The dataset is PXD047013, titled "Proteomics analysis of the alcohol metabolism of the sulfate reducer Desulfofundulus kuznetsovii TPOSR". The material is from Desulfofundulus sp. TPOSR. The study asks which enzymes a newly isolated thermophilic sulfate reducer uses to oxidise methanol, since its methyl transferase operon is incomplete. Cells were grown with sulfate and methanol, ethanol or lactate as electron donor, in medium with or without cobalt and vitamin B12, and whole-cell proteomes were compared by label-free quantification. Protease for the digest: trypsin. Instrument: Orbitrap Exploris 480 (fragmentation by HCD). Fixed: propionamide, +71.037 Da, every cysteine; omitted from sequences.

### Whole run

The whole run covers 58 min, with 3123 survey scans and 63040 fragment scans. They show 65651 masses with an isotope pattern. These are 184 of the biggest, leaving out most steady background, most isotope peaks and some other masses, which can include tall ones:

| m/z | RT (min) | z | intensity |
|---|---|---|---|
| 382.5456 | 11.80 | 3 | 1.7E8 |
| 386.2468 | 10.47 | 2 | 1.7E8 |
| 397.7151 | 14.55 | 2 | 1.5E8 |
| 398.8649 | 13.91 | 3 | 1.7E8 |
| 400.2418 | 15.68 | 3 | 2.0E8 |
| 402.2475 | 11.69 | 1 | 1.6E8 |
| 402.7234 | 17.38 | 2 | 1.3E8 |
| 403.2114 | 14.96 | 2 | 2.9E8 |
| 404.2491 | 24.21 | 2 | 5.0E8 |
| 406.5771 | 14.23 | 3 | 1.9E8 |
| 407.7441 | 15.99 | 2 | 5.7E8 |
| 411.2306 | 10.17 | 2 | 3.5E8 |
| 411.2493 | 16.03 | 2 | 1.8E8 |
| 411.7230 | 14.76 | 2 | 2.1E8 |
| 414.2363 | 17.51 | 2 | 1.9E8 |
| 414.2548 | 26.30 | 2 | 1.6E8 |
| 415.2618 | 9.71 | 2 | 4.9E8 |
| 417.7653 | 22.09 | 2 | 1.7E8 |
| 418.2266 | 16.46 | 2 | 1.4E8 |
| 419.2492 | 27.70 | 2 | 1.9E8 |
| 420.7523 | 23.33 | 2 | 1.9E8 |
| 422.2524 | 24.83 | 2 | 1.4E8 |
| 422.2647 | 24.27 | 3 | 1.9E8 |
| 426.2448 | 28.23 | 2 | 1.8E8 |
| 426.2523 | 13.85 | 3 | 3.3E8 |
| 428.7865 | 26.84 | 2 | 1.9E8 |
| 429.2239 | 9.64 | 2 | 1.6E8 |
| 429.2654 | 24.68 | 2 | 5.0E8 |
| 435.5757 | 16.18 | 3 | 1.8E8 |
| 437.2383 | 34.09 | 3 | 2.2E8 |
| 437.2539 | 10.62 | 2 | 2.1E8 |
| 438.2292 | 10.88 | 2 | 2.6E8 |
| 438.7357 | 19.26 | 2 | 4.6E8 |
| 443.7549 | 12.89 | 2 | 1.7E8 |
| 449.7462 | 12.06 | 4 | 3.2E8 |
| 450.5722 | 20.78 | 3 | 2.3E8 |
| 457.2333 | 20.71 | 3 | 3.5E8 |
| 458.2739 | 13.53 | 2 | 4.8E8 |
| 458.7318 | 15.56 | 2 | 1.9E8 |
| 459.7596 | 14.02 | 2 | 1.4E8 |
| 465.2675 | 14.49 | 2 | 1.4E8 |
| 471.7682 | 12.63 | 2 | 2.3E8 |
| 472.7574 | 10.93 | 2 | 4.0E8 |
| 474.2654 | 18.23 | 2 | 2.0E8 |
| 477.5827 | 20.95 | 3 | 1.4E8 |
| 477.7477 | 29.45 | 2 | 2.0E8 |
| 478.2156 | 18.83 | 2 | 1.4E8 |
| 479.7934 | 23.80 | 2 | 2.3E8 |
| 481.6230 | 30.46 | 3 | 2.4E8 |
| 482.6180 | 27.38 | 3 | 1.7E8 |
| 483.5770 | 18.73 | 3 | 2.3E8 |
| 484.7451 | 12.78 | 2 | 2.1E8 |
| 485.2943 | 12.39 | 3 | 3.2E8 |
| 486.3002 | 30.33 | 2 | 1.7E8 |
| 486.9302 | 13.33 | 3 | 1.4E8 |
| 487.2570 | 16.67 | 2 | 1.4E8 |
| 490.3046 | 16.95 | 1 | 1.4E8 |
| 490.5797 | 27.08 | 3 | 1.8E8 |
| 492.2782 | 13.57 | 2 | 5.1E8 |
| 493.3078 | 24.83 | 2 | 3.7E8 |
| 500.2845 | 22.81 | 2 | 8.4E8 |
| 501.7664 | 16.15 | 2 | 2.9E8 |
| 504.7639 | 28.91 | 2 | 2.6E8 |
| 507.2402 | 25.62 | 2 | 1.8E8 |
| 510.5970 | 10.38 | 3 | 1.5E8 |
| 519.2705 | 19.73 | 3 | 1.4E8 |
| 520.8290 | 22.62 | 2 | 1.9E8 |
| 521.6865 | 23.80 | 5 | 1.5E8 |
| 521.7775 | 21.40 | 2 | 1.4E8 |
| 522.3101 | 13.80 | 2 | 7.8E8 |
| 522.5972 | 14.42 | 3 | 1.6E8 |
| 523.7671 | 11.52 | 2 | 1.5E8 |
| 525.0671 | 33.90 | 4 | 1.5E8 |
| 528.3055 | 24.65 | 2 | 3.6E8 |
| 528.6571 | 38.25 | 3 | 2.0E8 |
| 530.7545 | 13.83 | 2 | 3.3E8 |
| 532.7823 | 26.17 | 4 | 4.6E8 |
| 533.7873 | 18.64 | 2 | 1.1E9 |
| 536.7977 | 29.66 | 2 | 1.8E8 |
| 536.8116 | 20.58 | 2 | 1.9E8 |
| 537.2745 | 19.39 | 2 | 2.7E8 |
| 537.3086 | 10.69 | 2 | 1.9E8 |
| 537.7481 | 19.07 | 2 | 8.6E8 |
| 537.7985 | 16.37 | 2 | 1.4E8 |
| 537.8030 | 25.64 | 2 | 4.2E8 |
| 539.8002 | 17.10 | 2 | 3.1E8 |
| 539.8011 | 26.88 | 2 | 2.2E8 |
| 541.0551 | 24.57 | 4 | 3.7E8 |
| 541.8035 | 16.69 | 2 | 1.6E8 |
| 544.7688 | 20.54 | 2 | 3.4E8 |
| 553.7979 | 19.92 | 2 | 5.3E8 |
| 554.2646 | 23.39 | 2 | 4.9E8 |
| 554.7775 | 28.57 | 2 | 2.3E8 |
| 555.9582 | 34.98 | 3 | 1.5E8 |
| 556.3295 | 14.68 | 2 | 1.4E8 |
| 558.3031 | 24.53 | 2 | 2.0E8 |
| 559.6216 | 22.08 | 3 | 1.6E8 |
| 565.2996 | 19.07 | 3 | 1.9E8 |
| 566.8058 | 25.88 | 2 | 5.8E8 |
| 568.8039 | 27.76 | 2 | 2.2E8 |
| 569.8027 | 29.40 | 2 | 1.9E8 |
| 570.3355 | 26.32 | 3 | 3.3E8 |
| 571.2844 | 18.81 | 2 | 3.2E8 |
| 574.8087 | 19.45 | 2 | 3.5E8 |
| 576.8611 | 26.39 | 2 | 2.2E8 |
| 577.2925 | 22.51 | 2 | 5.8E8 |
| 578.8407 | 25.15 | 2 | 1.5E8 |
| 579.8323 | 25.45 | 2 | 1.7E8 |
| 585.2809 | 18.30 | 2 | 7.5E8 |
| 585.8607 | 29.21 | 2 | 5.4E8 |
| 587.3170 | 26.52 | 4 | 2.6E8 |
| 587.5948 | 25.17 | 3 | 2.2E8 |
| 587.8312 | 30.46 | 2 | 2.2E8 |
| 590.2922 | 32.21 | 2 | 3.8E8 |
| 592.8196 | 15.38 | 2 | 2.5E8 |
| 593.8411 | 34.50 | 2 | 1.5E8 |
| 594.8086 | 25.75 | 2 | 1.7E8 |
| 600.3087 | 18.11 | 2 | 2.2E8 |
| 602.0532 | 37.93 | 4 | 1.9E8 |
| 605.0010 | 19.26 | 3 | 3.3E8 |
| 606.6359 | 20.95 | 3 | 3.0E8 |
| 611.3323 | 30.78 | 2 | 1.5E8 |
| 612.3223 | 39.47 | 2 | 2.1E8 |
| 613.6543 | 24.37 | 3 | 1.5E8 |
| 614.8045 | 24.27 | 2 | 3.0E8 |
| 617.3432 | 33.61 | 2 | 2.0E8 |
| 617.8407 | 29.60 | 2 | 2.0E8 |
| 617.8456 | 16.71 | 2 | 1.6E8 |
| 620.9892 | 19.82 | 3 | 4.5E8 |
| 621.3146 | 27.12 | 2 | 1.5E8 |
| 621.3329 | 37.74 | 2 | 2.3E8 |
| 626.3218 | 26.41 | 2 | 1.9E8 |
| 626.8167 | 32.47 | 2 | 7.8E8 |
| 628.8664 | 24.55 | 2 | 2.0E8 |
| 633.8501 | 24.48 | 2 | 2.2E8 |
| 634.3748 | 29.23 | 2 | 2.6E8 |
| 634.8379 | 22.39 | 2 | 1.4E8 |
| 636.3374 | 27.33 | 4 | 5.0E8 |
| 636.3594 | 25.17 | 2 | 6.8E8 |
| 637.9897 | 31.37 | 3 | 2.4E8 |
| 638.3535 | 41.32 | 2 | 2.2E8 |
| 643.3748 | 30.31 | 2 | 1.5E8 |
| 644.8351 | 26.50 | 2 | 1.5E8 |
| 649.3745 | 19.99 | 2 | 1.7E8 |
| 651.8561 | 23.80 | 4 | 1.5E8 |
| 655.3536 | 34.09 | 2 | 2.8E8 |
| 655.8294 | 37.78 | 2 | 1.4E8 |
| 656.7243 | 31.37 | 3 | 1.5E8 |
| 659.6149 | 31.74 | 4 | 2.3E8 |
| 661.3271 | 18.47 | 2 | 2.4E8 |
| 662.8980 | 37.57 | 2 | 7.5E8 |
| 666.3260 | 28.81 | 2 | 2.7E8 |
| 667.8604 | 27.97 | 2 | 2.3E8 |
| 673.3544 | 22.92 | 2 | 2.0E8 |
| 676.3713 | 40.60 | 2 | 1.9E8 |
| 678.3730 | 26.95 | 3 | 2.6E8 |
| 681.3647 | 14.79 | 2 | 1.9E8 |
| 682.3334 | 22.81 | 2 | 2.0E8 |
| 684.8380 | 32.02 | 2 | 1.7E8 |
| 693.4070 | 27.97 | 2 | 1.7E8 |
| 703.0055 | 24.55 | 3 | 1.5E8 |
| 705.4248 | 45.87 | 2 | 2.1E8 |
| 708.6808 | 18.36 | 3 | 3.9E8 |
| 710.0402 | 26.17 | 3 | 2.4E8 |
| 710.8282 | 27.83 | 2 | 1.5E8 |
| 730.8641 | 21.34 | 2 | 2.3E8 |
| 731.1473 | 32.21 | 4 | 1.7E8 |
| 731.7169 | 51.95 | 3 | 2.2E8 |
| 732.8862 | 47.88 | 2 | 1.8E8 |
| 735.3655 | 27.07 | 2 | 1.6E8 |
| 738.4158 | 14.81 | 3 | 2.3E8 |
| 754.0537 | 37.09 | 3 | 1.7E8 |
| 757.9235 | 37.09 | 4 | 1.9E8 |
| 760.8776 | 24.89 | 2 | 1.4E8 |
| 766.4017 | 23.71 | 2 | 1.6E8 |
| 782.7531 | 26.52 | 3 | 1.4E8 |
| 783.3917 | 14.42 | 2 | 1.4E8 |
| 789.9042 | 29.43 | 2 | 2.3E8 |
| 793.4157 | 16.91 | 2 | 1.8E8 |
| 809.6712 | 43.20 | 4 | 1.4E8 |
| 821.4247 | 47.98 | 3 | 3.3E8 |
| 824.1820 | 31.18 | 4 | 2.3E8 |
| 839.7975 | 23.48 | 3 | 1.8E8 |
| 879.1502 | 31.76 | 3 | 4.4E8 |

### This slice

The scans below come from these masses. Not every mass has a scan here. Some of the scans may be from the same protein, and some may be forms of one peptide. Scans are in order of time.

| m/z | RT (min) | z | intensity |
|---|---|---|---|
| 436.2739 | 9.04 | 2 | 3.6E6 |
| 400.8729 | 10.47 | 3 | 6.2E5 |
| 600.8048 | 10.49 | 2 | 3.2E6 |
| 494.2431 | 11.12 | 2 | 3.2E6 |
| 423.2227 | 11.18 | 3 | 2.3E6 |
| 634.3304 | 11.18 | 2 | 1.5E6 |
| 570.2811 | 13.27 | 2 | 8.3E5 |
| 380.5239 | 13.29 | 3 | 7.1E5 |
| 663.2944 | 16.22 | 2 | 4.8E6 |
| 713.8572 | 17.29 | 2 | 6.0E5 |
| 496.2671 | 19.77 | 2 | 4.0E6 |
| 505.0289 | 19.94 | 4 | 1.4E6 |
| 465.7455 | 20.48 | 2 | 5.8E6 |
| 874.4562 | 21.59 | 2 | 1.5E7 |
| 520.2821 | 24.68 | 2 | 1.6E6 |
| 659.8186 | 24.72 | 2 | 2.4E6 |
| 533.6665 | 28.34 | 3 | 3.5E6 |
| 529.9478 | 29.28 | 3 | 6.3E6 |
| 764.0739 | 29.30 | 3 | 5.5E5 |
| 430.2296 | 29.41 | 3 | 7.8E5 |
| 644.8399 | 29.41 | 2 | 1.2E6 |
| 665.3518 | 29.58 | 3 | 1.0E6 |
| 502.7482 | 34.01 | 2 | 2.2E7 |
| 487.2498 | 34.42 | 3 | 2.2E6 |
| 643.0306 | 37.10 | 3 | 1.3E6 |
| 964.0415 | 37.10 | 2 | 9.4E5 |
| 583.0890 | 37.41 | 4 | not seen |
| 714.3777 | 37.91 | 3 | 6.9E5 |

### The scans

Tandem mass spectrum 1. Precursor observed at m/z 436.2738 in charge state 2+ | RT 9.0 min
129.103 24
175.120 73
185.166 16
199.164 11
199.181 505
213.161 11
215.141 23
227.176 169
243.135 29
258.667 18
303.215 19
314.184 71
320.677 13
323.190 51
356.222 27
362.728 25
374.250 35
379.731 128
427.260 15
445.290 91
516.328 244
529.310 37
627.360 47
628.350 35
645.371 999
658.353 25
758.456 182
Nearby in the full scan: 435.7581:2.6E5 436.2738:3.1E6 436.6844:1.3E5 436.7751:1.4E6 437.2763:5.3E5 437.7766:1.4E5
Best candidate: IIEAAAKR [very strong]
Source protein: Beta-ketoacyl-[acyl-carrier-protein] synthase III (fabH, A0A1M6ELZ2, Desulfofundulus thermosubterraneus)
Labelled peaks:
175.120 → y1
199.181 → a2
215.141 → internal IE-CO
227.176 → b2
243.135 → internal IE
258.667 → y5++
303.215 → y2
314.184 → y6-H2O++
323.190 → y6++
356.222 → b3
374.250 → y3
379.731 → y7++
427.260 → b4
445.290 → y4
516.328 → y5
627.360 → y6-H2O
628.350 → y6-NH3
645.371 → y6
758.456 → y7

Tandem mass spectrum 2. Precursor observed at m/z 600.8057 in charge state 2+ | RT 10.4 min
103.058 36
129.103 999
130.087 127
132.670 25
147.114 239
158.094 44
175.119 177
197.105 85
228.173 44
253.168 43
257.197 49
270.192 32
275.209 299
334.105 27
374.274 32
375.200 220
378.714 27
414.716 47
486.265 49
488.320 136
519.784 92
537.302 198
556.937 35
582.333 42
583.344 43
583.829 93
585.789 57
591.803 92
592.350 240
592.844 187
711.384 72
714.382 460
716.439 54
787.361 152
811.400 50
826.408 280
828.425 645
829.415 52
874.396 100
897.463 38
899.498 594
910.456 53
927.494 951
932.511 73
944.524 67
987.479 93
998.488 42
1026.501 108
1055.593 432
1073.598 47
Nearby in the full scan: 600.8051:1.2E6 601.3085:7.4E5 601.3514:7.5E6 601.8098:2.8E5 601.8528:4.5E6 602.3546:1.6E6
Best candidate: GRISPAEDAER [very strong]
Source protein: a variant or close relative of AAA family ATPase (GFC01_00425, A0A6N7IMD9, Desulfofundulus thermobenzoicus)
Labelled peaks:
158.094 → y1-NH3
175.119 → y1
197.105 → b2-NH3
375.200 → y3
582.333 → b6
591.803 → precursor-H2O++
711.384 → b7
787.361 → y7
826.408 → b8
874.396 → y8
987.479 → y9
998.488 → a10
1026.501 → b10

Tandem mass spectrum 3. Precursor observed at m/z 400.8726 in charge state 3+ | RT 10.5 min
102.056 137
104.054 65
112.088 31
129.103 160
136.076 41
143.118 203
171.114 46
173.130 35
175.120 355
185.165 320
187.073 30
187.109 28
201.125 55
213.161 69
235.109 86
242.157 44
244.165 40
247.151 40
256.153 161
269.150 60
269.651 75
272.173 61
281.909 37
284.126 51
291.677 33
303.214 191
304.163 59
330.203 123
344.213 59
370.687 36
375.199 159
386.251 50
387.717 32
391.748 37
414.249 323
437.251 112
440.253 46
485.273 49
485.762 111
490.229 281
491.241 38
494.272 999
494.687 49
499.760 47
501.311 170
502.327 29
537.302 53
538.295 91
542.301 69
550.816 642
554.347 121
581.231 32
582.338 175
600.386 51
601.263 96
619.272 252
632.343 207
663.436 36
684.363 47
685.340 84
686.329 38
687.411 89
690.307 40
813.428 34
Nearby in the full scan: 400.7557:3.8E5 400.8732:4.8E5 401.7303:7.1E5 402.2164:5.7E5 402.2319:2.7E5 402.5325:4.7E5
The same neutral mass as scan 2, in a different charge state and at about the same time. Recurring here: scan 2's b6, y1 and y3.
Best candidate: GRISPAEDAER [very strong]
Source protein: a variant or close relative of AAA family ATPase (GFC01_00425, A0A6N7IMD9, Desulfofundulus thermobenzoicus)
Labelled peaks:
102.056 → immonium E
112.088 → immonium R-NH3
173.130 → internal IS-CO
175.120 → y1
187.073 → internal DA
201.125 → internal IS
247.151 → b5-H2O++
256.153 → b5++
291.677 → b6++
304.163 → y2
375.199 → y3
386.251 → a4
414.249 → b4
490.229 → y4
494.272 → b5-NH3
554.347 → a6
582.338 → b6
601.263 → y5-H2O
619.272 → y5
690.307 → y6

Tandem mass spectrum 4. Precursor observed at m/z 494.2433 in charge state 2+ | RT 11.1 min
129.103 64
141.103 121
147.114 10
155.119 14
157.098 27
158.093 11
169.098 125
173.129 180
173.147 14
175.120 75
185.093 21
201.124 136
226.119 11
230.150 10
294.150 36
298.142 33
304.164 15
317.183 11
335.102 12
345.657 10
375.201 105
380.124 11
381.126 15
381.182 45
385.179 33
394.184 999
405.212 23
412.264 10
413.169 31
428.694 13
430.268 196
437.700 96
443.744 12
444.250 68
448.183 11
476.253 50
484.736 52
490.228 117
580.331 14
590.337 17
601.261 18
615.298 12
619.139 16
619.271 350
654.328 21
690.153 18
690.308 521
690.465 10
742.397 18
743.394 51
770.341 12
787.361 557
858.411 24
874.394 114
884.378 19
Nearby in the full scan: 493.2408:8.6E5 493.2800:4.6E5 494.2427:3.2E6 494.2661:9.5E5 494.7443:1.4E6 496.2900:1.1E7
Compared with scan 3, this peptide measures about 213.12 Da lighter. The peaks in common include scan 3's y1, y2, y3, y4, y5 and y6. Shifted by that mass: that scan's b4 to 201.124 (b2 here).
Best candidate: ISPAEDAER [very strong]
Source protein: AAA family ATPase (GFC01_00425, A0A6N7IMD9, Desulfofundulus thermobenzoicus)
Labelled peaks:
141.103 → internal PA-CO
157.098 → internal SP-CO
158.093 → y1-NH3
169.098 → internal PA
173.129 → a2
175.120 → y1
185.093 → internal SP
201.124 → b2
298.142 → internal PAE
304.164 → y2
345.657 → y6++
375.201 → y3
385.179 → y7-H2O++
394.184 → y7++
413.169 → internal PAED
428.694 → y8-H2O++
437.700 → y8++
490.228 → y4
601.261 → y5-H2O
619.271 → y5
690.308 → y6
770.341 → y7-NH3
787.361 → y7
874.394 → y8

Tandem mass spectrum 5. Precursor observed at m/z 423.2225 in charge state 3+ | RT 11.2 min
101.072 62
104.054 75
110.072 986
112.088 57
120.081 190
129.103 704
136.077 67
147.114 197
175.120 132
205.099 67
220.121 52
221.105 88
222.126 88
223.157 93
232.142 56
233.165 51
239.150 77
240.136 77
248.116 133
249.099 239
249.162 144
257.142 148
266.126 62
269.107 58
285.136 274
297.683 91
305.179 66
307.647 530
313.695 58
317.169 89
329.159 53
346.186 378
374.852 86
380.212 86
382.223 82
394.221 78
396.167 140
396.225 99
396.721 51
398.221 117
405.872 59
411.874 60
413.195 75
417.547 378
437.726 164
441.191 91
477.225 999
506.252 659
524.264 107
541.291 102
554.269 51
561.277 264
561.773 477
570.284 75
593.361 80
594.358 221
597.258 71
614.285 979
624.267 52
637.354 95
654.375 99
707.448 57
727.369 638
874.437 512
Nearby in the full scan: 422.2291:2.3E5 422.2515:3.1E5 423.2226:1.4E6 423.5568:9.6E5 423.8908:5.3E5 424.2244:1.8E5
Best candidate: KQHFIHMNGR [very strong]
Source protein: Beta-ketoacyl-[acyl-carrier-protein] synthase III (fabH, A0A1M6ELZ2, Desulfofundulus thermosubterraneus)
Labelled peaks:
101.072 → immonium Q
104.054 → immonium M
110.072 → immonium H
112.088 → immonium R-NH3
120.081 → immonium F
175.120 → y1
232.142 → y2
239.150 → b2-H2O
240.136 → b2-NH3
257.142 → internal HF-CO
266.126 → internal QH
269.107 → internal HM
285.136 → internal HF
307.647 → y5++
329.159 → y3-NH3
346.186 → y3
394.221 → b3
396.225 → b6++
398.221 → internal HFI
413.195 → internal QHF
417.547 → precursor-NH3+++
437.726 → y7++
477.225 → y4
506.252 → y8++
524.264 → b4-NH3
541.291 → b4
561.773 → y9-NH3++
570.284 → y9++
597.258 → y5-NH3
614.285 → y5
637.354 → b5-NH3
654.375 → b5
727.369 → y6
874.437 → y7

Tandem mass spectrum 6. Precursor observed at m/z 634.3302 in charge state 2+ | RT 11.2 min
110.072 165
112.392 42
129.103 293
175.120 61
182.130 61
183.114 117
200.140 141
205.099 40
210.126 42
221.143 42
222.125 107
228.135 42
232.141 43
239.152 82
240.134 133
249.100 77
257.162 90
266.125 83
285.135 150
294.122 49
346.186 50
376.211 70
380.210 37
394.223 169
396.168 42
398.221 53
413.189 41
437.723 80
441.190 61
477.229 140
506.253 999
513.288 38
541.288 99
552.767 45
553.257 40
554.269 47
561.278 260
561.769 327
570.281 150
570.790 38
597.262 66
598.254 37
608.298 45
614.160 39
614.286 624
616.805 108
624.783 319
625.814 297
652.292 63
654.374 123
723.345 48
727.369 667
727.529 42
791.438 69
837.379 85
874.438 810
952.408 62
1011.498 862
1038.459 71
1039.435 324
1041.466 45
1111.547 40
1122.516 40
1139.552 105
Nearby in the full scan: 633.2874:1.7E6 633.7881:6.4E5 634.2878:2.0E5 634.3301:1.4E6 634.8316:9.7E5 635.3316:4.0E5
The same neutral mass as scan 5, at another charge and at about the same time. Recurring here: scan 5's y3, y4, y5, y6, y7, y7++, y8++ and y9++.
Best candidate: KQHFIHMNGR [very strong]
Source protein: Beta-ketoacyl-[acyl-carrier-protein] synthase III (fabH, A0A1M6ELZ2, Desulfofundulus thermosubterraneus)
Labelled peaks:
110.072 → immonium H
175.120 → y1
232.141 → y2
239.152 → b2-H2O
240.134 → b2-NH3
257.162 → b2
266.125 → internal QH
285.135 → internal HF
346.186 → y3
376.211 → b3-H2O
394.223 → b3
398.221 → internal HFI
437.723 → y7++
477.229 → y4
506.253 → y8++
541.288 → b4
561.769 → y9-NH3++
570.281 → y9++
597.262 → y5-NH3
614.286 → y5
625.814 → precursor-NH3++
654.374 → b5
727.369 → y6
791.438 → b6
874.438 → y7
1011.498 → y8
1139.552 → y9

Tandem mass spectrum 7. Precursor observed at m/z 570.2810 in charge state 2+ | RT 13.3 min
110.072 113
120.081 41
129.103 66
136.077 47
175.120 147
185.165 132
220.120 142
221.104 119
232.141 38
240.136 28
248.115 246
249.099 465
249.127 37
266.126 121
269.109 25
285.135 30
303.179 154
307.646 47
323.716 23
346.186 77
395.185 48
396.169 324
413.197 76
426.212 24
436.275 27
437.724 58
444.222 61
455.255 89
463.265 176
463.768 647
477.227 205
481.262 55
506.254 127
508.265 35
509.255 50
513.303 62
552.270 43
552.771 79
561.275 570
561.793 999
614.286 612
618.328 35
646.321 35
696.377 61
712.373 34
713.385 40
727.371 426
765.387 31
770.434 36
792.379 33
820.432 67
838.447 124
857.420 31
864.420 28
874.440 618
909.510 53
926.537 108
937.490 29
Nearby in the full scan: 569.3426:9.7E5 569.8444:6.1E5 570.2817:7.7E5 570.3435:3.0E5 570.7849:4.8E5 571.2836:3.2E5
Against scan 5, this peptide measures about 128.10 Da lighter. Shared peaks include that scan's y3, y4, y5, y5++, y6, y7, y7++ and y8++. Moved by the same mass: that scan's b3 to 266.126 (b2 here), b4 to 413.197 (b3 here).
Best candidate: QHFIHMNGR [very strong]
Source protein: Beta-ketoacyl-[acyl-carrier-protein] synthase III (fabH, A0A1M6ELZ2, Desulfofundulus thermosubterraneus)
Labelled peaks:
110.072 → immonium H
120.081 → immonium F
175.120 → y1
232.141 → y2
248.115 → b2-H2O
249.099 → b2-NH3
266.126 → b2
269.109 → internal HM
285.135 → internal HF
307.646 → y5++
346.186 → y3
395.185 → b3-H2O
396.169 → b3-NH3
413.197 → b3
437.724 → y7++
477.227 → y4
506.254 → y8++
508.265 → b4-H2O
509.255 → b4-NH3
561.275 → precursor-H2O++
614.286 → y5
727.371 → y6
857.420 → y7-NH3
874.440 → y7

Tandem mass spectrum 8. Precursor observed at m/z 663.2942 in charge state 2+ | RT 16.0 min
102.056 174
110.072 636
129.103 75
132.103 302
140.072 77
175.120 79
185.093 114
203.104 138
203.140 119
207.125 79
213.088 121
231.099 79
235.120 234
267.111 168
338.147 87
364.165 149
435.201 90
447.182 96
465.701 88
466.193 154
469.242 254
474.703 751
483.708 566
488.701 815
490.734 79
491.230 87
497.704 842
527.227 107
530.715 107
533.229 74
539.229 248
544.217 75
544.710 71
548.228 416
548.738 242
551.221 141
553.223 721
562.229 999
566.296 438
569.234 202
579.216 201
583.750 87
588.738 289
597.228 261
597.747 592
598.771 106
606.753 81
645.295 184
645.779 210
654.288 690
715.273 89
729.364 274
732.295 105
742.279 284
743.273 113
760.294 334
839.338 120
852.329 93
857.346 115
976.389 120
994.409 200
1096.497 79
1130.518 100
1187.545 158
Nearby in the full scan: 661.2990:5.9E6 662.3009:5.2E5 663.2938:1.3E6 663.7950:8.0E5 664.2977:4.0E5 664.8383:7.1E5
Best candidate: ETDNHYPHEAL [very strong]
Source protein: Beta-ketoacyl-[acyl-carrier-protein] synthase III (fabH, A0A1M6ELZ2, Desulfofundulus thermosubterraneus)
Labelled peaks:
102.056 → a1
110.072 → immonium H
132.103 → y1
203.104 → a2
203.140 → y2
207.125 → internal PH-CO
213.088 → b2-H2O
231.099 → b2
235.120 → internal PH
267.111 → internal HE
338.147 → internal HEA
364.165 → internal PHE
435.201 → internal PHEA
469.242 → y4
488.701 → b8-H2O++
490.734 → y8++
497.704 → b8++
527.227 → internal YPHE
553.223 → b9-H2O++
562.229 → b9++
566.296 → y5
569.234 → a5
579.216 → b5-H2O
588.738 → b10-H2O++
597.228 → b5
597.747 → b10++
598.771 → y10++
654.288 → precursor-H2O++
729.364 → y6
732.295 → a6
742.279 → b6-H2O
743.273 → b6-NH3
760.294 → b6
839.338 → b7-H2O
857.346 → b7
976.389 → b8-H2O
994.409 → b8

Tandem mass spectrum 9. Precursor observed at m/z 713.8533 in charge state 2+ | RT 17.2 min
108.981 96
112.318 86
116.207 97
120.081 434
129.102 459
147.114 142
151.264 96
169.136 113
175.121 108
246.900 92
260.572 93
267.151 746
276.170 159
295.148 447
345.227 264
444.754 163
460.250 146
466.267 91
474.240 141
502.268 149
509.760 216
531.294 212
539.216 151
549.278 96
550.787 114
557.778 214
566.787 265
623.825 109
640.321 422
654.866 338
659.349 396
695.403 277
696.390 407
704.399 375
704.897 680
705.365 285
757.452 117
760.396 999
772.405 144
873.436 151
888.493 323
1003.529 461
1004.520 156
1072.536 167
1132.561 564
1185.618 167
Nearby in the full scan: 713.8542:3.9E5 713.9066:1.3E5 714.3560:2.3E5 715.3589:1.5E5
Best candidate: FFEDKTQADVAR [very strong]
Source protein: RNA polymerase sigma factor (SAMN02745219_01978, A0A1M6HDQ1, Desulfofundulus thermosubterraneus)
Labelled peaks:
120.081 → immonium F
175.121 → y1
267.151 → a2
295.148 → b2
345.227 → y3
444.754 → y8++
460.250 → y4
502.268 → y9++
531.294 → y5
539.216 → b4
557.778 → y10-H2O++
566.787 → y10++
640.321 → y11++
659.349 → y6
760.396 → y7
888.493 → y8
1003.529 → y9
1132.561 → y10

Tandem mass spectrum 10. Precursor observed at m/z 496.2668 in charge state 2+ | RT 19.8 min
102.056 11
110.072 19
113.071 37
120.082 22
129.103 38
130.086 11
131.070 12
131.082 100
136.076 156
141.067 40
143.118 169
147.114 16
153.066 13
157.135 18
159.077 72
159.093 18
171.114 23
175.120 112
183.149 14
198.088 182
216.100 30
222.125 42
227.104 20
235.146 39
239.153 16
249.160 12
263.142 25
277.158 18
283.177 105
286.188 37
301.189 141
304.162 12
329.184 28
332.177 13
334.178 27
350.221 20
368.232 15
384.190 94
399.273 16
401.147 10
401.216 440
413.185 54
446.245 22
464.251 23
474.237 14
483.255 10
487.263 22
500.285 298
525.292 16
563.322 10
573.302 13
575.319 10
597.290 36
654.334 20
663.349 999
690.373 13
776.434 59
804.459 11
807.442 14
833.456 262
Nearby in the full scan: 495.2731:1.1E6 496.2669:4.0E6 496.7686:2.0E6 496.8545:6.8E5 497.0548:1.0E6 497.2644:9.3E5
Best candidate: GTGIYVPER [very strong]
Source protein: Beta-ketoacyl-[acyl-carrier-protein] synthase III (fabH, A0A1M6ELZ2, Desulfofundulus thermosubterraneus)
Labelled peaks:
102.056 → immonium E
131.082 → a2
136.076 → immonium Y
141.067 → b2-H2O
143.118 → internal GI-CO
159.077 → b2
171.114 → internal GI
175.120 → y1
198.088 → b3-H2O
216.100 → b3
227.104 → internal PE
235.146 → internal YV-CO
249.160 → internal IY-CO
263.142 → internal YV
277.158 → internal IY
301.189 → a4
304.162 → y2
329.184 → b4
332.177 → y5++
334.178 → internal GIY
384.190 → y3-NH3
401.216 → y3
474.237 → b5-H2O
483.255 → y4-NH3
487.263 → precursor-H2O++
500.285 → y4
573.302 → b6-H2O
663.349 → y5
776.434 → y6
833.456 → y7

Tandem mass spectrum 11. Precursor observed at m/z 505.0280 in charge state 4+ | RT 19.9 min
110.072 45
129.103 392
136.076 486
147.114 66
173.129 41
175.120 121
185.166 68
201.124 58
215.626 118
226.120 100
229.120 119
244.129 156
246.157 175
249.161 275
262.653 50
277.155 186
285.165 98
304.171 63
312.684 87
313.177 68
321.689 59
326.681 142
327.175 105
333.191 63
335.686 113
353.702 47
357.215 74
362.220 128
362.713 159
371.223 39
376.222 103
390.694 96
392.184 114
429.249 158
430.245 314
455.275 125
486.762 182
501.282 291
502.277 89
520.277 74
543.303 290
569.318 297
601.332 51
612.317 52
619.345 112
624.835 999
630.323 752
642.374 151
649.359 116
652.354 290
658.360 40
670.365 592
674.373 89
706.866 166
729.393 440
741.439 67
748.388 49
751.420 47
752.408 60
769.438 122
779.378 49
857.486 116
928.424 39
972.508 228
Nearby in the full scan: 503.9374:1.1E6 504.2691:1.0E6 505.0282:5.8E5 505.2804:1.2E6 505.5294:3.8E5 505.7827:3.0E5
Best candidate: IRNANTVYLDKVEAPASR [very strong]
Source protein: Small ribosomal subunit protein uS8 (rpsH, A0A1M6G948, Desulfofundulus thermosubterraneus)
Labelled peaks:
136.076 → immonium Y
173.129 → internal TV-CO
175.120 → y1
201.124 → internal TV
215.626 → y4++
229.120 → internal LD
244.129 → internal DK
249.161 → internal YL-CO
277.155 → internal YL
285.165 → b5++
326.681 → b6-H2O++
327.175 → b6-NH3++
333.191 → y3
335.686 → b6++
357.215 → internal LDK
376.222 → b7-H2O++
392.184 → internal YLD
429.249 → y8++
430.245 → y4
455.275 → b4
486.762 → y9++
501.282 → y5
520.277 → internal YLDK
543.303 → y10++
569.318 → b5
612.317 → y6-H2O
624.835 → y11++
630.323 → y6
642.374 → a6
652.354 → b6-H2O
670.365 → b6
674.373 → y12++
729.393 → y7
741.439 → a7
751.420 → b7-H2O
752.408 → b7-NH3
769.438 → b7
857.486 → y8
972.508 → y9

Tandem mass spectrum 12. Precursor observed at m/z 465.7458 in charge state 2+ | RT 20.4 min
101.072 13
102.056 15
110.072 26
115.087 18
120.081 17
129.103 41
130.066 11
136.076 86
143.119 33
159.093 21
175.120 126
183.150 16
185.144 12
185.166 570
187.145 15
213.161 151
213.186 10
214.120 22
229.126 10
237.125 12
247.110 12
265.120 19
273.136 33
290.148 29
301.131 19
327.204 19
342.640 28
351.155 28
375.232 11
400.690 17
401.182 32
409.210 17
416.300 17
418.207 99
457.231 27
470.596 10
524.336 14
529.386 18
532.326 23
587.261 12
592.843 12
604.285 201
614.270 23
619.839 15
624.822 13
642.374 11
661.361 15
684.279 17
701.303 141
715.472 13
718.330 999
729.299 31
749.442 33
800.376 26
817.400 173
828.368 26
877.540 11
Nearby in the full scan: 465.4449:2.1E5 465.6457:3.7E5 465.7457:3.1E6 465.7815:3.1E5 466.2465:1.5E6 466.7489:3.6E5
Best candidate: LVNWQDR [very strong]
Source protein: Beta-ketoacyl-[acyl-carrier-protein] synthase III (fabH, A0A1M6ELZ2, Desulfofundulus thermosubterraneus)
Labelled peaks:
101.072 → immonium Q
159.093 → immonium W
175.120 → y1
185.166 → a2
213.161 → b2
214.120 → internal VN
273.136 → internal NW-CO
290.148 → y2
301.131 → internal NW
327.204 → b3
351.155 → y5-NH3++
400.690 → y6-NH3++
401.182 → y3-NH3
418.207 → y3
457.231 → precursor-NH3++
587.261 → y4-NH3
604.285 → y4
701.303 → y5-NH3
718.330 → y5
800.376 → y6-NH3
817.400 → y6

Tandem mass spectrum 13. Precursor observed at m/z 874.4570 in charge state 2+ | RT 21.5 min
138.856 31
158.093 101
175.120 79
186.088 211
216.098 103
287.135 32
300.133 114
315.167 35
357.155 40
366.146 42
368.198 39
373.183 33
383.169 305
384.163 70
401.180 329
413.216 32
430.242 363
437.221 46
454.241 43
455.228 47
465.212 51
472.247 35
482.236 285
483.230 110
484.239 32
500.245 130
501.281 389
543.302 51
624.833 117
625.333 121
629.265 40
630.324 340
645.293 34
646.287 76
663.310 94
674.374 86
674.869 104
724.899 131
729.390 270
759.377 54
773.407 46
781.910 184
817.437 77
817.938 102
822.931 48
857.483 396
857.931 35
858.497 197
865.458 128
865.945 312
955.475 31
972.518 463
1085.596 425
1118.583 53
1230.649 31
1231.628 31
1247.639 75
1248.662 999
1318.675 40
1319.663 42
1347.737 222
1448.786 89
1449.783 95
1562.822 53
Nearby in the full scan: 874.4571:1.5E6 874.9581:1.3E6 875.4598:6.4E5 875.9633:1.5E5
Against scan 11, the neutral mass is about 269.18 Da lighter. The peaks in common include scan 11's y5, y6, y7, y8, y9, y10++, y11++ and y12++. Moved by the same mass: scan 11's b4 to 186.088 (b2 here), b5 to 300.133 (b3 here), b6 to 401.180 (b4 here), b7 to 500.245 (b5 here).
Best candidate: NANTVYLDKVEAPASR [very strong]
Source protein: Small ribosomal subunit protein uS8 (rpsH, A0A1M6G948, Desulfofundulus thermosubterraneus)
Labelled peaks:
158.093 → a2
175.120 → y1
186.088 → b2
216.098 → internal NT
287.135 → internal ANT
300.133 → b3
315.167 → internal NTV
373.183 → a4
383.169 → b4-H2O
401.180 → b4
413.216 → y4-NH3
430.242 → y4
482.236 → b5-H2O
500.245 → b5
501.281 → y5
543.302 → y10++
624.833 → y11++
625.333 → y11++ isotope
630.324 → y6
645.293 → b6-H2O
646.287 → b6-NH3
663.310 → b6
674.374 → y12++
724.899 → y13++
729.390 → y7
759.377 → b7-NH3
773.407 → y14-NH3++
781.910 → y14++
817.437 → y15++
817.938 → y15++ isotope
857.483 → y8
865.458 → precursor-H2O++
865.945 → precursor-NH3++
955.475 → y9-NH3
972.518 → y9
1085.596 → y10
1118.583 → b10
1230.649 → y11-H2O
1231.628 → y11-NH3
1247.639 → b11
1248.662 → y11
1318.675 → b12
1347.737 → y12
1448.786 → y13
1449.783 → y13 isotope
1562.822 → y14

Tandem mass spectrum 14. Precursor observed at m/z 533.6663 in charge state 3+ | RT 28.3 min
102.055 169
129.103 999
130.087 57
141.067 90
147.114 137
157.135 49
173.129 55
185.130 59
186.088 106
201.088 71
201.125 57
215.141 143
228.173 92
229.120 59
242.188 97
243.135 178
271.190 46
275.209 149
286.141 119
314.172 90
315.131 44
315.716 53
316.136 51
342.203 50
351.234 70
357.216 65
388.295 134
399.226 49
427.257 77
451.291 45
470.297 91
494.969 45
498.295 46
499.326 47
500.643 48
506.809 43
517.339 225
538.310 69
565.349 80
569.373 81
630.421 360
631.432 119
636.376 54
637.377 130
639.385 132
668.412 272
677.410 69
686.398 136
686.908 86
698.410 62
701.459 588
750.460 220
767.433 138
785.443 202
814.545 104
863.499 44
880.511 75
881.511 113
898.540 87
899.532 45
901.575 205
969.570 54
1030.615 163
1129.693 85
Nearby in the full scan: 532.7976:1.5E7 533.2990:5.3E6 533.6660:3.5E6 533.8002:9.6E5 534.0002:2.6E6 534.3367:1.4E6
Best candidate: VKELVESLALEIKK [very strong]
Source protein: CO dehydrogenase maturation factor (SAMN02745219_00978, A0A1M6DN92, Desulfofundulus thermosubterraneus)
Labelled peaks:
102.055 → immonium E
129.103 → y1-H2O
130.087 → y1-NH3
147.114 → y1
157.135 → internal LA-CO
173.129 → internal SL-CO
185.130 → internal LA
201.125 → internal SL
215.141 → internal EL-CO
228.173 → b2
229.120 → internal VE
242.188 → internal IK
243.135 → internal EL
275.209 → y2
314.172 → internal ALE
315.716 → y5++
342.203 → internal ELV
351.234 → y6++
357.216 → b3
388.295 → y3
427.257 → internal LALE
451.291 → y8++
470.297 → b4
499.326 → y4-H2O
500.643 → y13+++
506.809 → y9-H2O++
517.339 → y4
565.349 → y10++
569.373 → b5
630.421 → y5
677.410 → y12-H2O++
698.410 → b6
701.459 → y6
750.460 → y13++
767.433 → b7-H2O
785.443 → b7
814.545 → y7
880.511 → b8-H2O
881.511 → b8-NH3
898.540 → b8
901.575 → y8
969.570 → b9
1030.615 → y9
1129.693 → y10

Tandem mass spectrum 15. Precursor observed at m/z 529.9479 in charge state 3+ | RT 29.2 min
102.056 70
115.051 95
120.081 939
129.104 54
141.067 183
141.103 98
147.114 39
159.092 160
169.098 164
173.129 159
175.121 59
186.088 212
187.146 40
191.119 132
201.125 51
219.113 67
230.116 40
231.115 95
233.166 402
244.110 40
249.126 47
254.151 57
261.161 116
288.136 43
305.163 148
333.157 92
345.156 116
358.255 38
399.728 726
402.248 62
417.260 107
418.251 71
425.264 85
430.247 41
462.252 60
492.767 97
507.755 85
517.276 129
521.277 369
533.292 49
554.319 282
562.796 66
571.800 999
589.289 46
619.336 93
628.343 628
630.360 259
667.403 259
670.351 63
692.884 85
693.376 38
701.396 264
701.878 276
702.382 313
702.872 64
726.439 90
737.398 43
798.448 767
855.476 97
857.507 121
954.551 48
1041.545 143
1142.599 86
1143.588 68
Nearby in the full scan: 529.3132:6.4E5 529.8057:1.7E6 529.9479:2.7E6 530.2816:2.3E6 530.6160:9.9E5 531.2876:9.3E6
Best candidate: GGAFLTGWMLHNKR [very strong]
Source protein: a variant or close relative of Phosphomethylpyrimidine synthase (SAMN02745219_03345, A0A1M6M783, Desulfofundulus thermosubterraneus)
Labelled peaks:
115.051 → b2
120.081 → immonium F
159.092 → immonium W
175.121 → y1
186.088 → b3
191.119 → internal AF-CO
219.113 → internal AF
233.166 → internal FL-CO
244.110 → internal GW
261.161 → internal FL
305.163 → a4
333.157 → b4
345.156 → internal TGW
399.728 → y6++
417.260 → y3
492.767 → y7++
521.277 → y8++
554.319 → y4
562.796 → y9-H2O++
571.800 → y9++
619.336 → y10-H2O++
628.343 → y10++
667.403 → y5
701.878 → y11++
702.382 → y11++ isotope
737.398 → y12++
798.448 → y6
1041.545 → y8
1142.599 → y9

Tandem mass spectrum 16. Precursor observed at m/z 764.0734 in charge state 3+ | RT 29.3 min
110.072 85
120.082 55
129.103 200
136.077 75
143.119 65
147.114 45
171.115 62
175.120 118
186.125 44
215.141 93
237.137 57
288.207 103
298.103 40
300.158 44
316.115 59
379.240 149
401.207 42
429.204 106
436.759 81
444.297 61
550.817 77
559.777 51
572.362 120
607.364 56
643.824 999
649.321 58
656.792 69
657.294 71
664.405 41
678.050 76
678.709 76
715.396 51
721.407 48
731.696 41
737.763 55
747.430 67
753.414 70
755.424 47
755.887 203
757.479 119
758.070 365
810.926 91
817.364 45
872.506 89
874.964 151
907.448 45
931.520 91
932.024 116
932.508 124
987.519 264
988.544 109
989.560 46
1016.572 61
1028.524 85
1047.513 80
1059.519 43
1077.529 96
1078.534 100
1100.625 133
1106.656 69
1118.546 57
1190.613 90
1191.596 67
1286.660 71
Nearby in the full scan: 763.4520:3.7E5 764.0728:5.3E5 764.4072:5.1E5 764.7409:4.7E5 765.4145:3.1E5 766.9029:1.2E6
Best candidate: EEGLIKDYEVIDDGKQGIIR [moderate]; else EEGLIKDYEIVDDGKQGIIR [very weak]
The order of two neighbouring residues is in doubt.
Source protein: Small ribosomal subunit protein uS8 (rpsH, A0A1M6G948, Desulfofundulus thermosubterraneus), if the peptide is right
Labelled peaks, taking the likeliest candidate:
136.077 → immonium Y
175.120 → y1
288.207 → y2
298.103 → b3-H2O
300.158 → internal EGL
316.115 → b3
401.207 → a4
429.204 → b4
607.364 → y11++
678.050 → y18+++
753.414 → y13++
758.070 → precursor-H2O+++
810.926 → y14++
874.964 → y15++
931.520 → y16++
932.024 → y16++ isotope
1016.572 → y18++
1059.519 → b9-H2O
1077.529 → b9
1078.534 → b9 isotope

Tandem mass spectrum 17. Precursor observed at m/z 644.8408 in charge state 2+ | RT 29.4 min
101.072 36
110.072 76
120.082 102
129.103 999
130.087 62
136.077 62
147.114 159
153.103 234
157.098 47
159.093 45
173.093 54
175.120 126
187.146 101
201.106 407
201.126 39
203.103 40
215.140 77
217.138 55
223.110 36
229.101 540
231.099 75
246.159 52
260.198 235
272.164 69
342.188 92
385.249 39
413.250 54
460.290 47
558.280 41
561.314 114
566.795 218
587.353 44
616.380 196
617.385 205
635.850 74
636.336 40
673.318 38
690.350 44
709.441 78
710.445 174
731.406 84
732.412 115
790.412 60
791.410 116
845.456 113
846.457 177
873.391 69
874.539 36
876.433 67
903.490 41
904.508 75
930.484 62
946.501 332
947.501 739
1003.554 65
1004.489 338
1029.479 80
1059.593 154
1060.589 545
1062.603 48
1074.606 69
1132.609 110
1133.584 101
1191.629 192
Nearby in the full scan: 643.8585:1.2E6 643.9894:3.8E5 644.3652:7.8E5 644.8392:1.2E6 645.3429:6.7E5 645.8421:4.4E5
Best candidate: GVKGAWEWDLK [very strong]
Source protein: Phosphomethylpyrimidine synthase (SAMN02745219_03345, A0A1M6M783, Desulfofundulus thermosubterraneus)
Labelled peaks:
129.103 → a2
130.087 → y1-NH3
147.114 → y1
157.098 → b2
159.093 → immonium W
260.198 → y2
413.250 → b5
558.280 → y9-NH3++
561.314 → y4
566.795 → y9++
636.336 → precursor-NH3++
673.318 → y5-NH3
690.350 → y5
876.433 → y6
1004.489 → y8
1029.479 → b9

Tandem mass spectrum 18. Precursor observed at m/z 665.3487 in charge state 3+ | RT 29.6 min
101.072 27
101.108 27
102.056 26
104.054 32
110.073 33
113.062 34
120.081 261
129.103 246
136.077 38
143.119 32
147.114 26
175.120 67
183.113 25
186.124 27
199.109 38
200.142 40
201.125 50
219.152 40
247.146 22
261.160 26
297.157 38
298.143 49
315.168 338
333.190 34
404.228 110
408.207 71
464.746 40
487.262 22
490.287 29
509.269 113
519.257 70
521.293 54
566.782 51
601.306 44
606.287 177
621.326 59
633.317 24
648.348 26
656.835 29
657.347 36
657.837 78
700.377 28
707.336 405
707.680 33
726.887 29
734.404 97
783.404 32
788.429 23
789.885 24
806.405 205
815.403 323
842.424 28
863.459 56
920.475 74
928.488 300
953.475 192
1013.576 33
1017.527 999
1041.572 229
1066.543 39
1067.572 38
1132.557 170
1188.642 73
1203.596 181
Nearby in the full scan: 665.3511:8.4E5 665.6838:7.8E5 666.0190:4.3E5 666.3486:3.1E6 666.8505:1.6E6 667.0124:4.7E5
Best candidate: RTTQNVDILFVTSDASAR [very strong]
Source protein: CO dehydrogenase maturation factor (SAMN02745219_00978, A0A1M6DN92, Desulfofundulus thermosubterraneus)
Labelled peaks:
101.072 → immonium Q
120.081 → immonium F
175.120 → y1
183.113 → internal VT-H2O
201.125 → internal VT
219.152 → internal FV-CO
247.146 → internal FV
261.160 → internal LF
333.190 → y3
404.228 → y4
408.207 → b7++
464.746 → b8++
487.262 → b4
519.257 → y5
521.293 → b9++
601.306 → b5
606.287 → y6
700.377 → b6
707.336 → y7
806.405 → y8
815.403 → b7
928.488 → b8
953.475 → y9
1013.576 → a9
1041.572 → b9
1188.642 → b10

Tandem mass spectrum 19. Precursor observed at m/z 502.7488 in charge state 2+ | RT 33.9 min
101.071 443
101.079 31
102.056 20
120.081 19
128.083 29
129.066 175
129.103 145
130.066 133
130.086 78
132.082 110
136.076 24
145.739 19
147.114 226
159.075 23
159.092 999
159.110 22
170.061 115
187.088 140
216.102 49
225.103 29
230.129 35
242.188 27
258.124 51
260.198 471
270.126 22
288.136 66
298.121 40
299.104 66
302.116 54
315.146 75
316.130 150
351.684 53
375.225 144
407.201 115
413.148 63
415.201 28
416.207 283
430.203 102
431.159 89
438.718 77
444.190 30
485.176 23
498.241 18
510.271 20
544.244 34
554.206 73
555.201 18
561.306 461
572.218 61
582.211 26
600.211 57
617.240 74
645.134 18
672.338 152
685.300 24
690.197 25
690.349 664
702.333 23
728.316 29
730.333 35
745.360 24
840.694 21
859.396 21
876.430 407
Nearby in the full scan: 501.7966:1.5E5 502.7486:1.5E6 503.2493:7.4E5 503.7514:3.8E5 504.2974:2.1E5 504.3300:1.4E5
Compared with scan 17, the neutral mass is about 284.18 Da lighter. Shared peaks include that scan's y1, y2, y4, y5 and y6. Moved by the same mass: scan 17's b5 to 129.066 (b2 here).
Best candidate: GAWEWDLK [very strong]
Source protein: Phosphomethylpyrimidine synthase (SAMN02745219_03345, A0A1M6M783, Desulfofundulus thermosubterraneus)
Labelled peaks:
101.071 → a2
102.056 → immonium E
129.066 → b2
129.103 → y1-H2O
130.086 → y1-NH3
147.114 → y1
159.092 → immonium W
230.129 → internal AW-CO
242.188 → y2-H2O
258.124 → internal AW
260.198 → y2
288.136 → internal WE-CO
298.121 → internal WE-H2O
302.116 → internal WD
315.146 → b3
316.130 → internal WE
375.225 → y3
413.148 → internal EWD-H2O
415.201 → internal WDL
430.203 → y6-NH3++
431.159 → internal EWD
438.718 → y6++
444.190 → b4
544.244 → internal EWDL
561.306 → y4
617.240 → internal WEWD
672.338 → y5-H2O
690.349 → y5
859.396 → y6-NH3
876.430 → y6

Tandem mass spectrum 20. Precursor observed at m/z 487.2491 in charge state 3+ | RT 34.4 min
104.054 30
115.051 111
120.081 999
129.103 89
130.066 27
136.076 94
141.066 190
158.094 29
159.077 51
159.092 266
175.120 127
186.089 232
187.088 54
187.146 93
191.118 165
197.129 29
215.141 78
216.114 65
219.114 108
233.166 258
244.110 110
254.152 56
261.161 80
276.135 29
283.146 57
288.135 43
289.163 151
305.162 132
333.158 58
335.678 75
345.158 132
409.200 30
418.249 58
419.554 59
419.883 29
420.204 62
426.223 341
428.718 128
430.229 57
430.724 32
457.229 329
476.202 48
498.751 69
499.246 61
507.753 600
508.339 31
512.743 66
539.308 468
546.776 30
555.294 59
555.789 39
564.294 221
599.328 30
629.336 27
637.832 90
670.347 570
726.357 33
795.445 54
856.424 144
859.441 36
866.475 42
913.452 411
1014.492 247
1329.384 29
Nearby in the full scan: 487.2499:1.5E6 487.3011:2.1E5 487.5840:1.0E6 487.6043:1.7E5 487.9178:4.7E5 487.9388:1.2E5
Best candidate: GGAFLTGWMLHNR [very strong]
Source protein: Phosphomethylpyrimidine synthase (SAMN02745219_03345, A0A1M6M783, Desulfofundulus thermosubterraneus)
Labelled peaks:
104.054 → immonium M
115.051 → b2
120.081 → immonium F
141.066 → internal TG-H2O
158.094 → a3
159.077 → internal TG
159.092 → immonium W
175.120 → y1
186.089 → b3
187.146 → internal LT-CO
191.118 → internal AF-CO
197.129 → internal LT-H2O
215.141 → internal LT
216.114 → internal GW-CO
219.114 → internal AF
233.166 → internal FL-CO
244.110 → internal GW
261.161 → internal FL
276.135 → internal GAF
289.163 → y2
305.162 → a4
333.158 → b4
335.678 → y5++
345.158 → internal TGW
409.200 → y3-NH3
420.204 → y6-NH3++
426.223 → y3
428.718 → y6++
457.229 → y7++
498.751 → y8-H2O++
507.753 → y8++
539.308 → y4
555.294 → y9-H2O++
564.294 → y9++
637.832 → y10++
670.347 → y5
856.424 → y6
913.452 → y7
1014.492 → y8

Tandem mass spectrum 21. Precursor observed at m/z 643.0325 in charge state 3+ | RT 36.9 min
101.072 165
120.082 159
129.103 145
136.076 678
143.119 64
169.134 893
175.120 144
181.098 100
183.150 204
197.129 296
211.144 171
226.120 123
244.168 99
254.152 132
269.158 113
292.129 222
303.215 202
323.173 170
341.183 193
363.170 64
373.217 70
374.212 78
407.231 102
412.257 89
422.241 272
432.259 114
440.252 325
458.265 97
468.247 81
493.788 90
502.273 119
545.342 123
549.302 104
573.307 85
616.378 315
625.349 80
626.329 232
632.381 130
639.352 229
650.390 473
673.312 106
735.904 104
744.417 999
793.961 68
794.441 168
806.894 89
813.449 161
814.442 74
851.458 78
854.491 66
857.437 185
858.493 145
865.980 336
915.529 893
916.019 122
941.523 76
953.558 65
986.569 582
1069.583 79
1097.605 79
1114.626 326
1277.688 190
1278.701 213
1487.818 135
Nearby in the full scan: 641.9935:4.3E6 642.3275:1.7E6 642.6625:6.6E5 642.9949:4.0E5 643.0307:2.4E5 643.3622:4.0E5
Best candidate: PVGSVPIYQAGIEAIEKR [very strong]
Source protein: Phosphomethylpyrimidine synthase (SAMN02745219_03345, A0A1M6M783, Desulfofundulus thermosubterraneus)
Labelled peaks:
101.072 → immonium Q
136.076 → immonium Y
169.134 → a2
175.120 → y1
183.150 → internal PI-CO
197.129 → b2
211.144 → internal PI
254.152 → b3
292.129 → internal YQ
303.215 → y2
323.173 → b4-H2O
341.183 → b4
363.170 → internal YQA
373.217 → y6++
374.212 → internal PIY
412.257 → a5
422.241 → b5-H2O
432.259 → y3
440.252 → b5
458.265 → y8++
493.788 → y9++
545.342 → y4
549.302 → y10-NH3++
573.307 → internal PIYQA
616.378 → y5
632.381 → b7-H2O
639.352 → y11++
650.390 → b7
735.904 → y13-NH3++
744.417 → y13++
793.961 → y14++
813.449 → b8
865.980 → y16++
915.529 → y8
941.523 → b9
986.569 → y9
1069.583 → b11
1097.605 → y10-NH3
1114.626 → y10
1277.688 → y11
1278.701 → y11 isotope
1487.818 → y13

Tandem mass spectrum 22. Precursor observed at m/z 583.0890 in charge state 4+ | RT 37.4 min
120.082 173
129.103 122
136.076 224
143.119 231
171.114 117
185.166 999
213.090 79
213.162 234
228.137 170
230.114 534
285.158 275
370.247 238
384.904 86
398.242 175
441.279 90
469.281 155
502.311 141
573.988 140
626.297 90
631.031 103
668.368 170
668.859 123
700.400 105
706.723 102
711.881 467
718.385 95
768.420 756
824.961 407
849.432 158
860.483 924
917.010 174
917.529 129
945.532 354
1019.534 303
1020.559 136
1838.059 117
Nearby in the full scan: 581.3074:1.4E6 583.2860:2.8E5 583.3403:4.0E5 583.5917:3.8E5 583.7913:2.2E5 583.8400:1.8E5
Best candidate: VLGGLGIAILSTSKGIMTDKQAR [very strong]
Source protein: Small ribosomal subunit protein uS8 (rpsH, A0A1M6G948, Desulfofundulus thermosubterraneus)
Labelled peaks:
143.119 → internal LG-CO
171.114 → internal LG
185.166 → a2
213.162 → b2
228.137 → internal LGG
285.158 → internal GGLG
502.311 → y4
573.988 → y16+++
668.368 → y12++
711.881 → y13++
718.385 → y6
768.420 → y14++
824.961 → y15++
849.432 → y7
860.483 → y16++
917.010 → y17++
945.532 → y18++
1019.534 → y9

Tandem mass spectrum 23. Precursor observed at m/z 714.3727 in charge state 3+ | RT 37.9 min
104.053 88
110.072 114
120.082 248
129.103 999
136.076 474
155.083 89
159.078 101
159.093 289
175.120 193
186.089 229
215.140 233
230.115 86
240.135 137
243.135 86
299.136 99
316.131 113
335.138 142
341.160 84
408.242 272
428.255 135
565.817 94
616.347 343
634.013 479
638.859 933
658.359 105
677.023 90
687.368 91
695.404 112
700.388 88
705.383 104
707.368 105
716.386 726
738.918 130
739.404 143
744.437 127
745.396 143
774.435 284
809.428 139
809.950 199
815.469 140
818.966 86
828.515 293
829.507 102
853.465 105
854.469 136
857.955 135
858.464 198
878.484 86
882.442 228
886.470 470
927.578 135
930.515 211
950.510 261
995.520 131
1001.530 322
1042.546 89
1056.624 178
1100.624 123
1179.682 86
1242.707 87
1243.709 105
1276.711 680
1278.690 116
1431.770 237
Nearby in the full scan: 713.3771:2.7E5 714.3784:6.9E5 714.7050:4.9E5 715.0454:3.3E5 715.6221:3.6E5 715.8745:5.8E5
Best candidate: YGNTSAASIPLALHEALEAGR [very strong]
Source protein: Beta-ketoacyl-[acyl-carrier-protein] synthase III (fabH, A0A1M6ELZ2, Desulfofundulus thermosubterraneus)
Labelled peaks:
110.072 → immonium H
136.076 → immonium Y
175.120 → y1
230.115 → internal SAA
335.138 → b3
616.347 → y6
638.859 → y12++
695.404 → y13++
738.918 → y14++
745.396 → y7
774.435 → y15++
809.950 → y16++
853.465 → y17++
882.442 → y8
1276.711 → y12

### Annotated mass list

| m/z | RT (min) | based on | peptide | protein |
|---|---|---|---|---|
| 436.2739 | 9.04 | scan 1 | IIEAAAKR | fabH |
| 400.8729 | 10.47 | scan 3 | GRISPAEDAER | a variant or close relative of AAA family ATPase (A0A6N7IMD9) |
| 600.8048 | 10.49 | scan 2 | GRISPAEDAER | a variant or close relative of AAA family ATPase (A0A6N7IMD9) |
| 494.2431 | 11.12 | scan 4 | ISPAEDAER | AAA family ATPase (A0A6N7IMD9) |
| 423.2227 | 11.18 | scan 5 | KQHFIHMNGR | fabH |
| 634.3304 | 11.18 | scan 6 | KQHFIHMNGR | fabH |
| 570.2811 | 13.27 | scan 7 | QHFIHMNGR | fabH |
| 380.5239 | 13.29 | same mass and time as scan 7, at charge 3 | QHFIHMNGR | fabH |
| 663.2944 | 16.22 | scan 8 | ETDNHYPHEAL | fabH |
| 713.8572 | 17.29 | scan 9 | FFEDKTQADVAR | RNA polymerase sigma factor (A0A1M6HDQ1) |
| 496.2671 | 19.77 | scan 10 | GTGIYVPER | fabH |
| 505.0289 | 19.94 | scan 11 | IRNANTVYLDKVEAPASR | rpsH |
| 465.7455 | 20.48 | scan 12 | LVNWQDR | fabH |
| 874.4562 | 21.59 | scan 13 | NANTVYLDKVEAPASR | rpsH |
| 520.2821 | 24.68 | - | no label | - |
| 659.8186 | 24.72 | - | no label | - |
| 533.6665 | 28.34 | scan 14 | VKELVESLALEIKK | CO dehydrogenase maturation factor (A0A1M6DN92) |
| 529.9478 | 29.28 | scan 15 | GGAFLTGWMLHNKR | a variant or close relative of Phosphomethylpyrimidine synthase (A0A1M6M783) |
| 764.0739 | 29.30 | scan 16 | EEGLIKDYEVIDDGKQGIIR (uncertain) | rpsH, if the peptide is right |
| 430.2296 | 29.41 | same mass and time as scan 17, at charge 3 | GVKGAWEWDLK | Phosphomethylpyrimidine synthase (A0A1M6M783) |
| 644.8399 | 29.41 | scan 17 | GVKGAWEWDLK | Phosphomethylpyrimidine synthase (A0A1M6M783) |
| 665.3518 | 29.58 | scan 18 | RTTQNVDILFVTSDASAR | CO dehydrogenase maturation factor (A0A1M6DN92) |
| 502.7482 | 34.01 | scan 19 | GAWEWDLK | Phosphomethylpyrimidine synthase (A0A1M6M783) |
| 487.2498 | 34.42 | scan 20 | GGAFLTGWMLHNR | Phosphomethylpyrimidine synthase (A0A1M6M783) |
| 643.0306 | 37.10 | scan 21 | PVGSVPIYQAGIEAIEKR | Phosphomethylpyrimidine synthase (A0A1M6M783) |
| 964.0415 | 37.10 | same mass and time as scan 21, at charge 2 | PVGSVPIYQAGIEAIEKR | Phosphomethylpyrimidine synthase (A0A1M6M783) |
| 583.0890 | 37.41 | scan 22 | VLGGLGIAILSTSKGIMTDKQAR | rpsH |
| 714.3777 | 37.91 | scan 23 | YGNTSAASIPLALHEALEAGR | fabH |

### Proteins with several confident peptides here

- Scans 1, 5, 6, 7, 8, 10, 12 and 23: 7 peptides of Beta-ketoacyl-[acyl-carrier-protein] synthase III (fabH, A0A1M6ELZ2, Desulfofundulus thermosubterraneus). These scans cover residues 12-20, 150-156, 214-223, 263-270, 285-305 and 341-351 of its 351 residues.
- Scans 2, 3 and 4: 2 peptides of AAA family ATPase (GFC01_00425, A0A6N7IMD9, Desulfofundulus thermobenzoicus) or of its close relatives.
- Scans 11, 13 and 22: 3 peptides of Small ribosomal subunit protein uS8 (rpsH, A0A1M6G948, Desulfofundulus thermosubterraneus). These scans cover residues 14-31 and 97-119 of its 132 residues. Scan 16 may belong here too.
- Scans 14 and 18: 2 peptides of CO dehydrogenase maturation factor (SAMN02745219_00978, A0A1M6DN92, Desulfofundulus thermosubterraneus). These scans cover residues 144-161 and 169-182 of its 252 residues.
- Scans 15, 17, 19, 20 and 21: 5 peptides of Phosphomethylpyrimidine synthase (SAMN02745219_03345, A0A1M6M783, Desulfofundulus thermosubterraneus) or of its close relatives.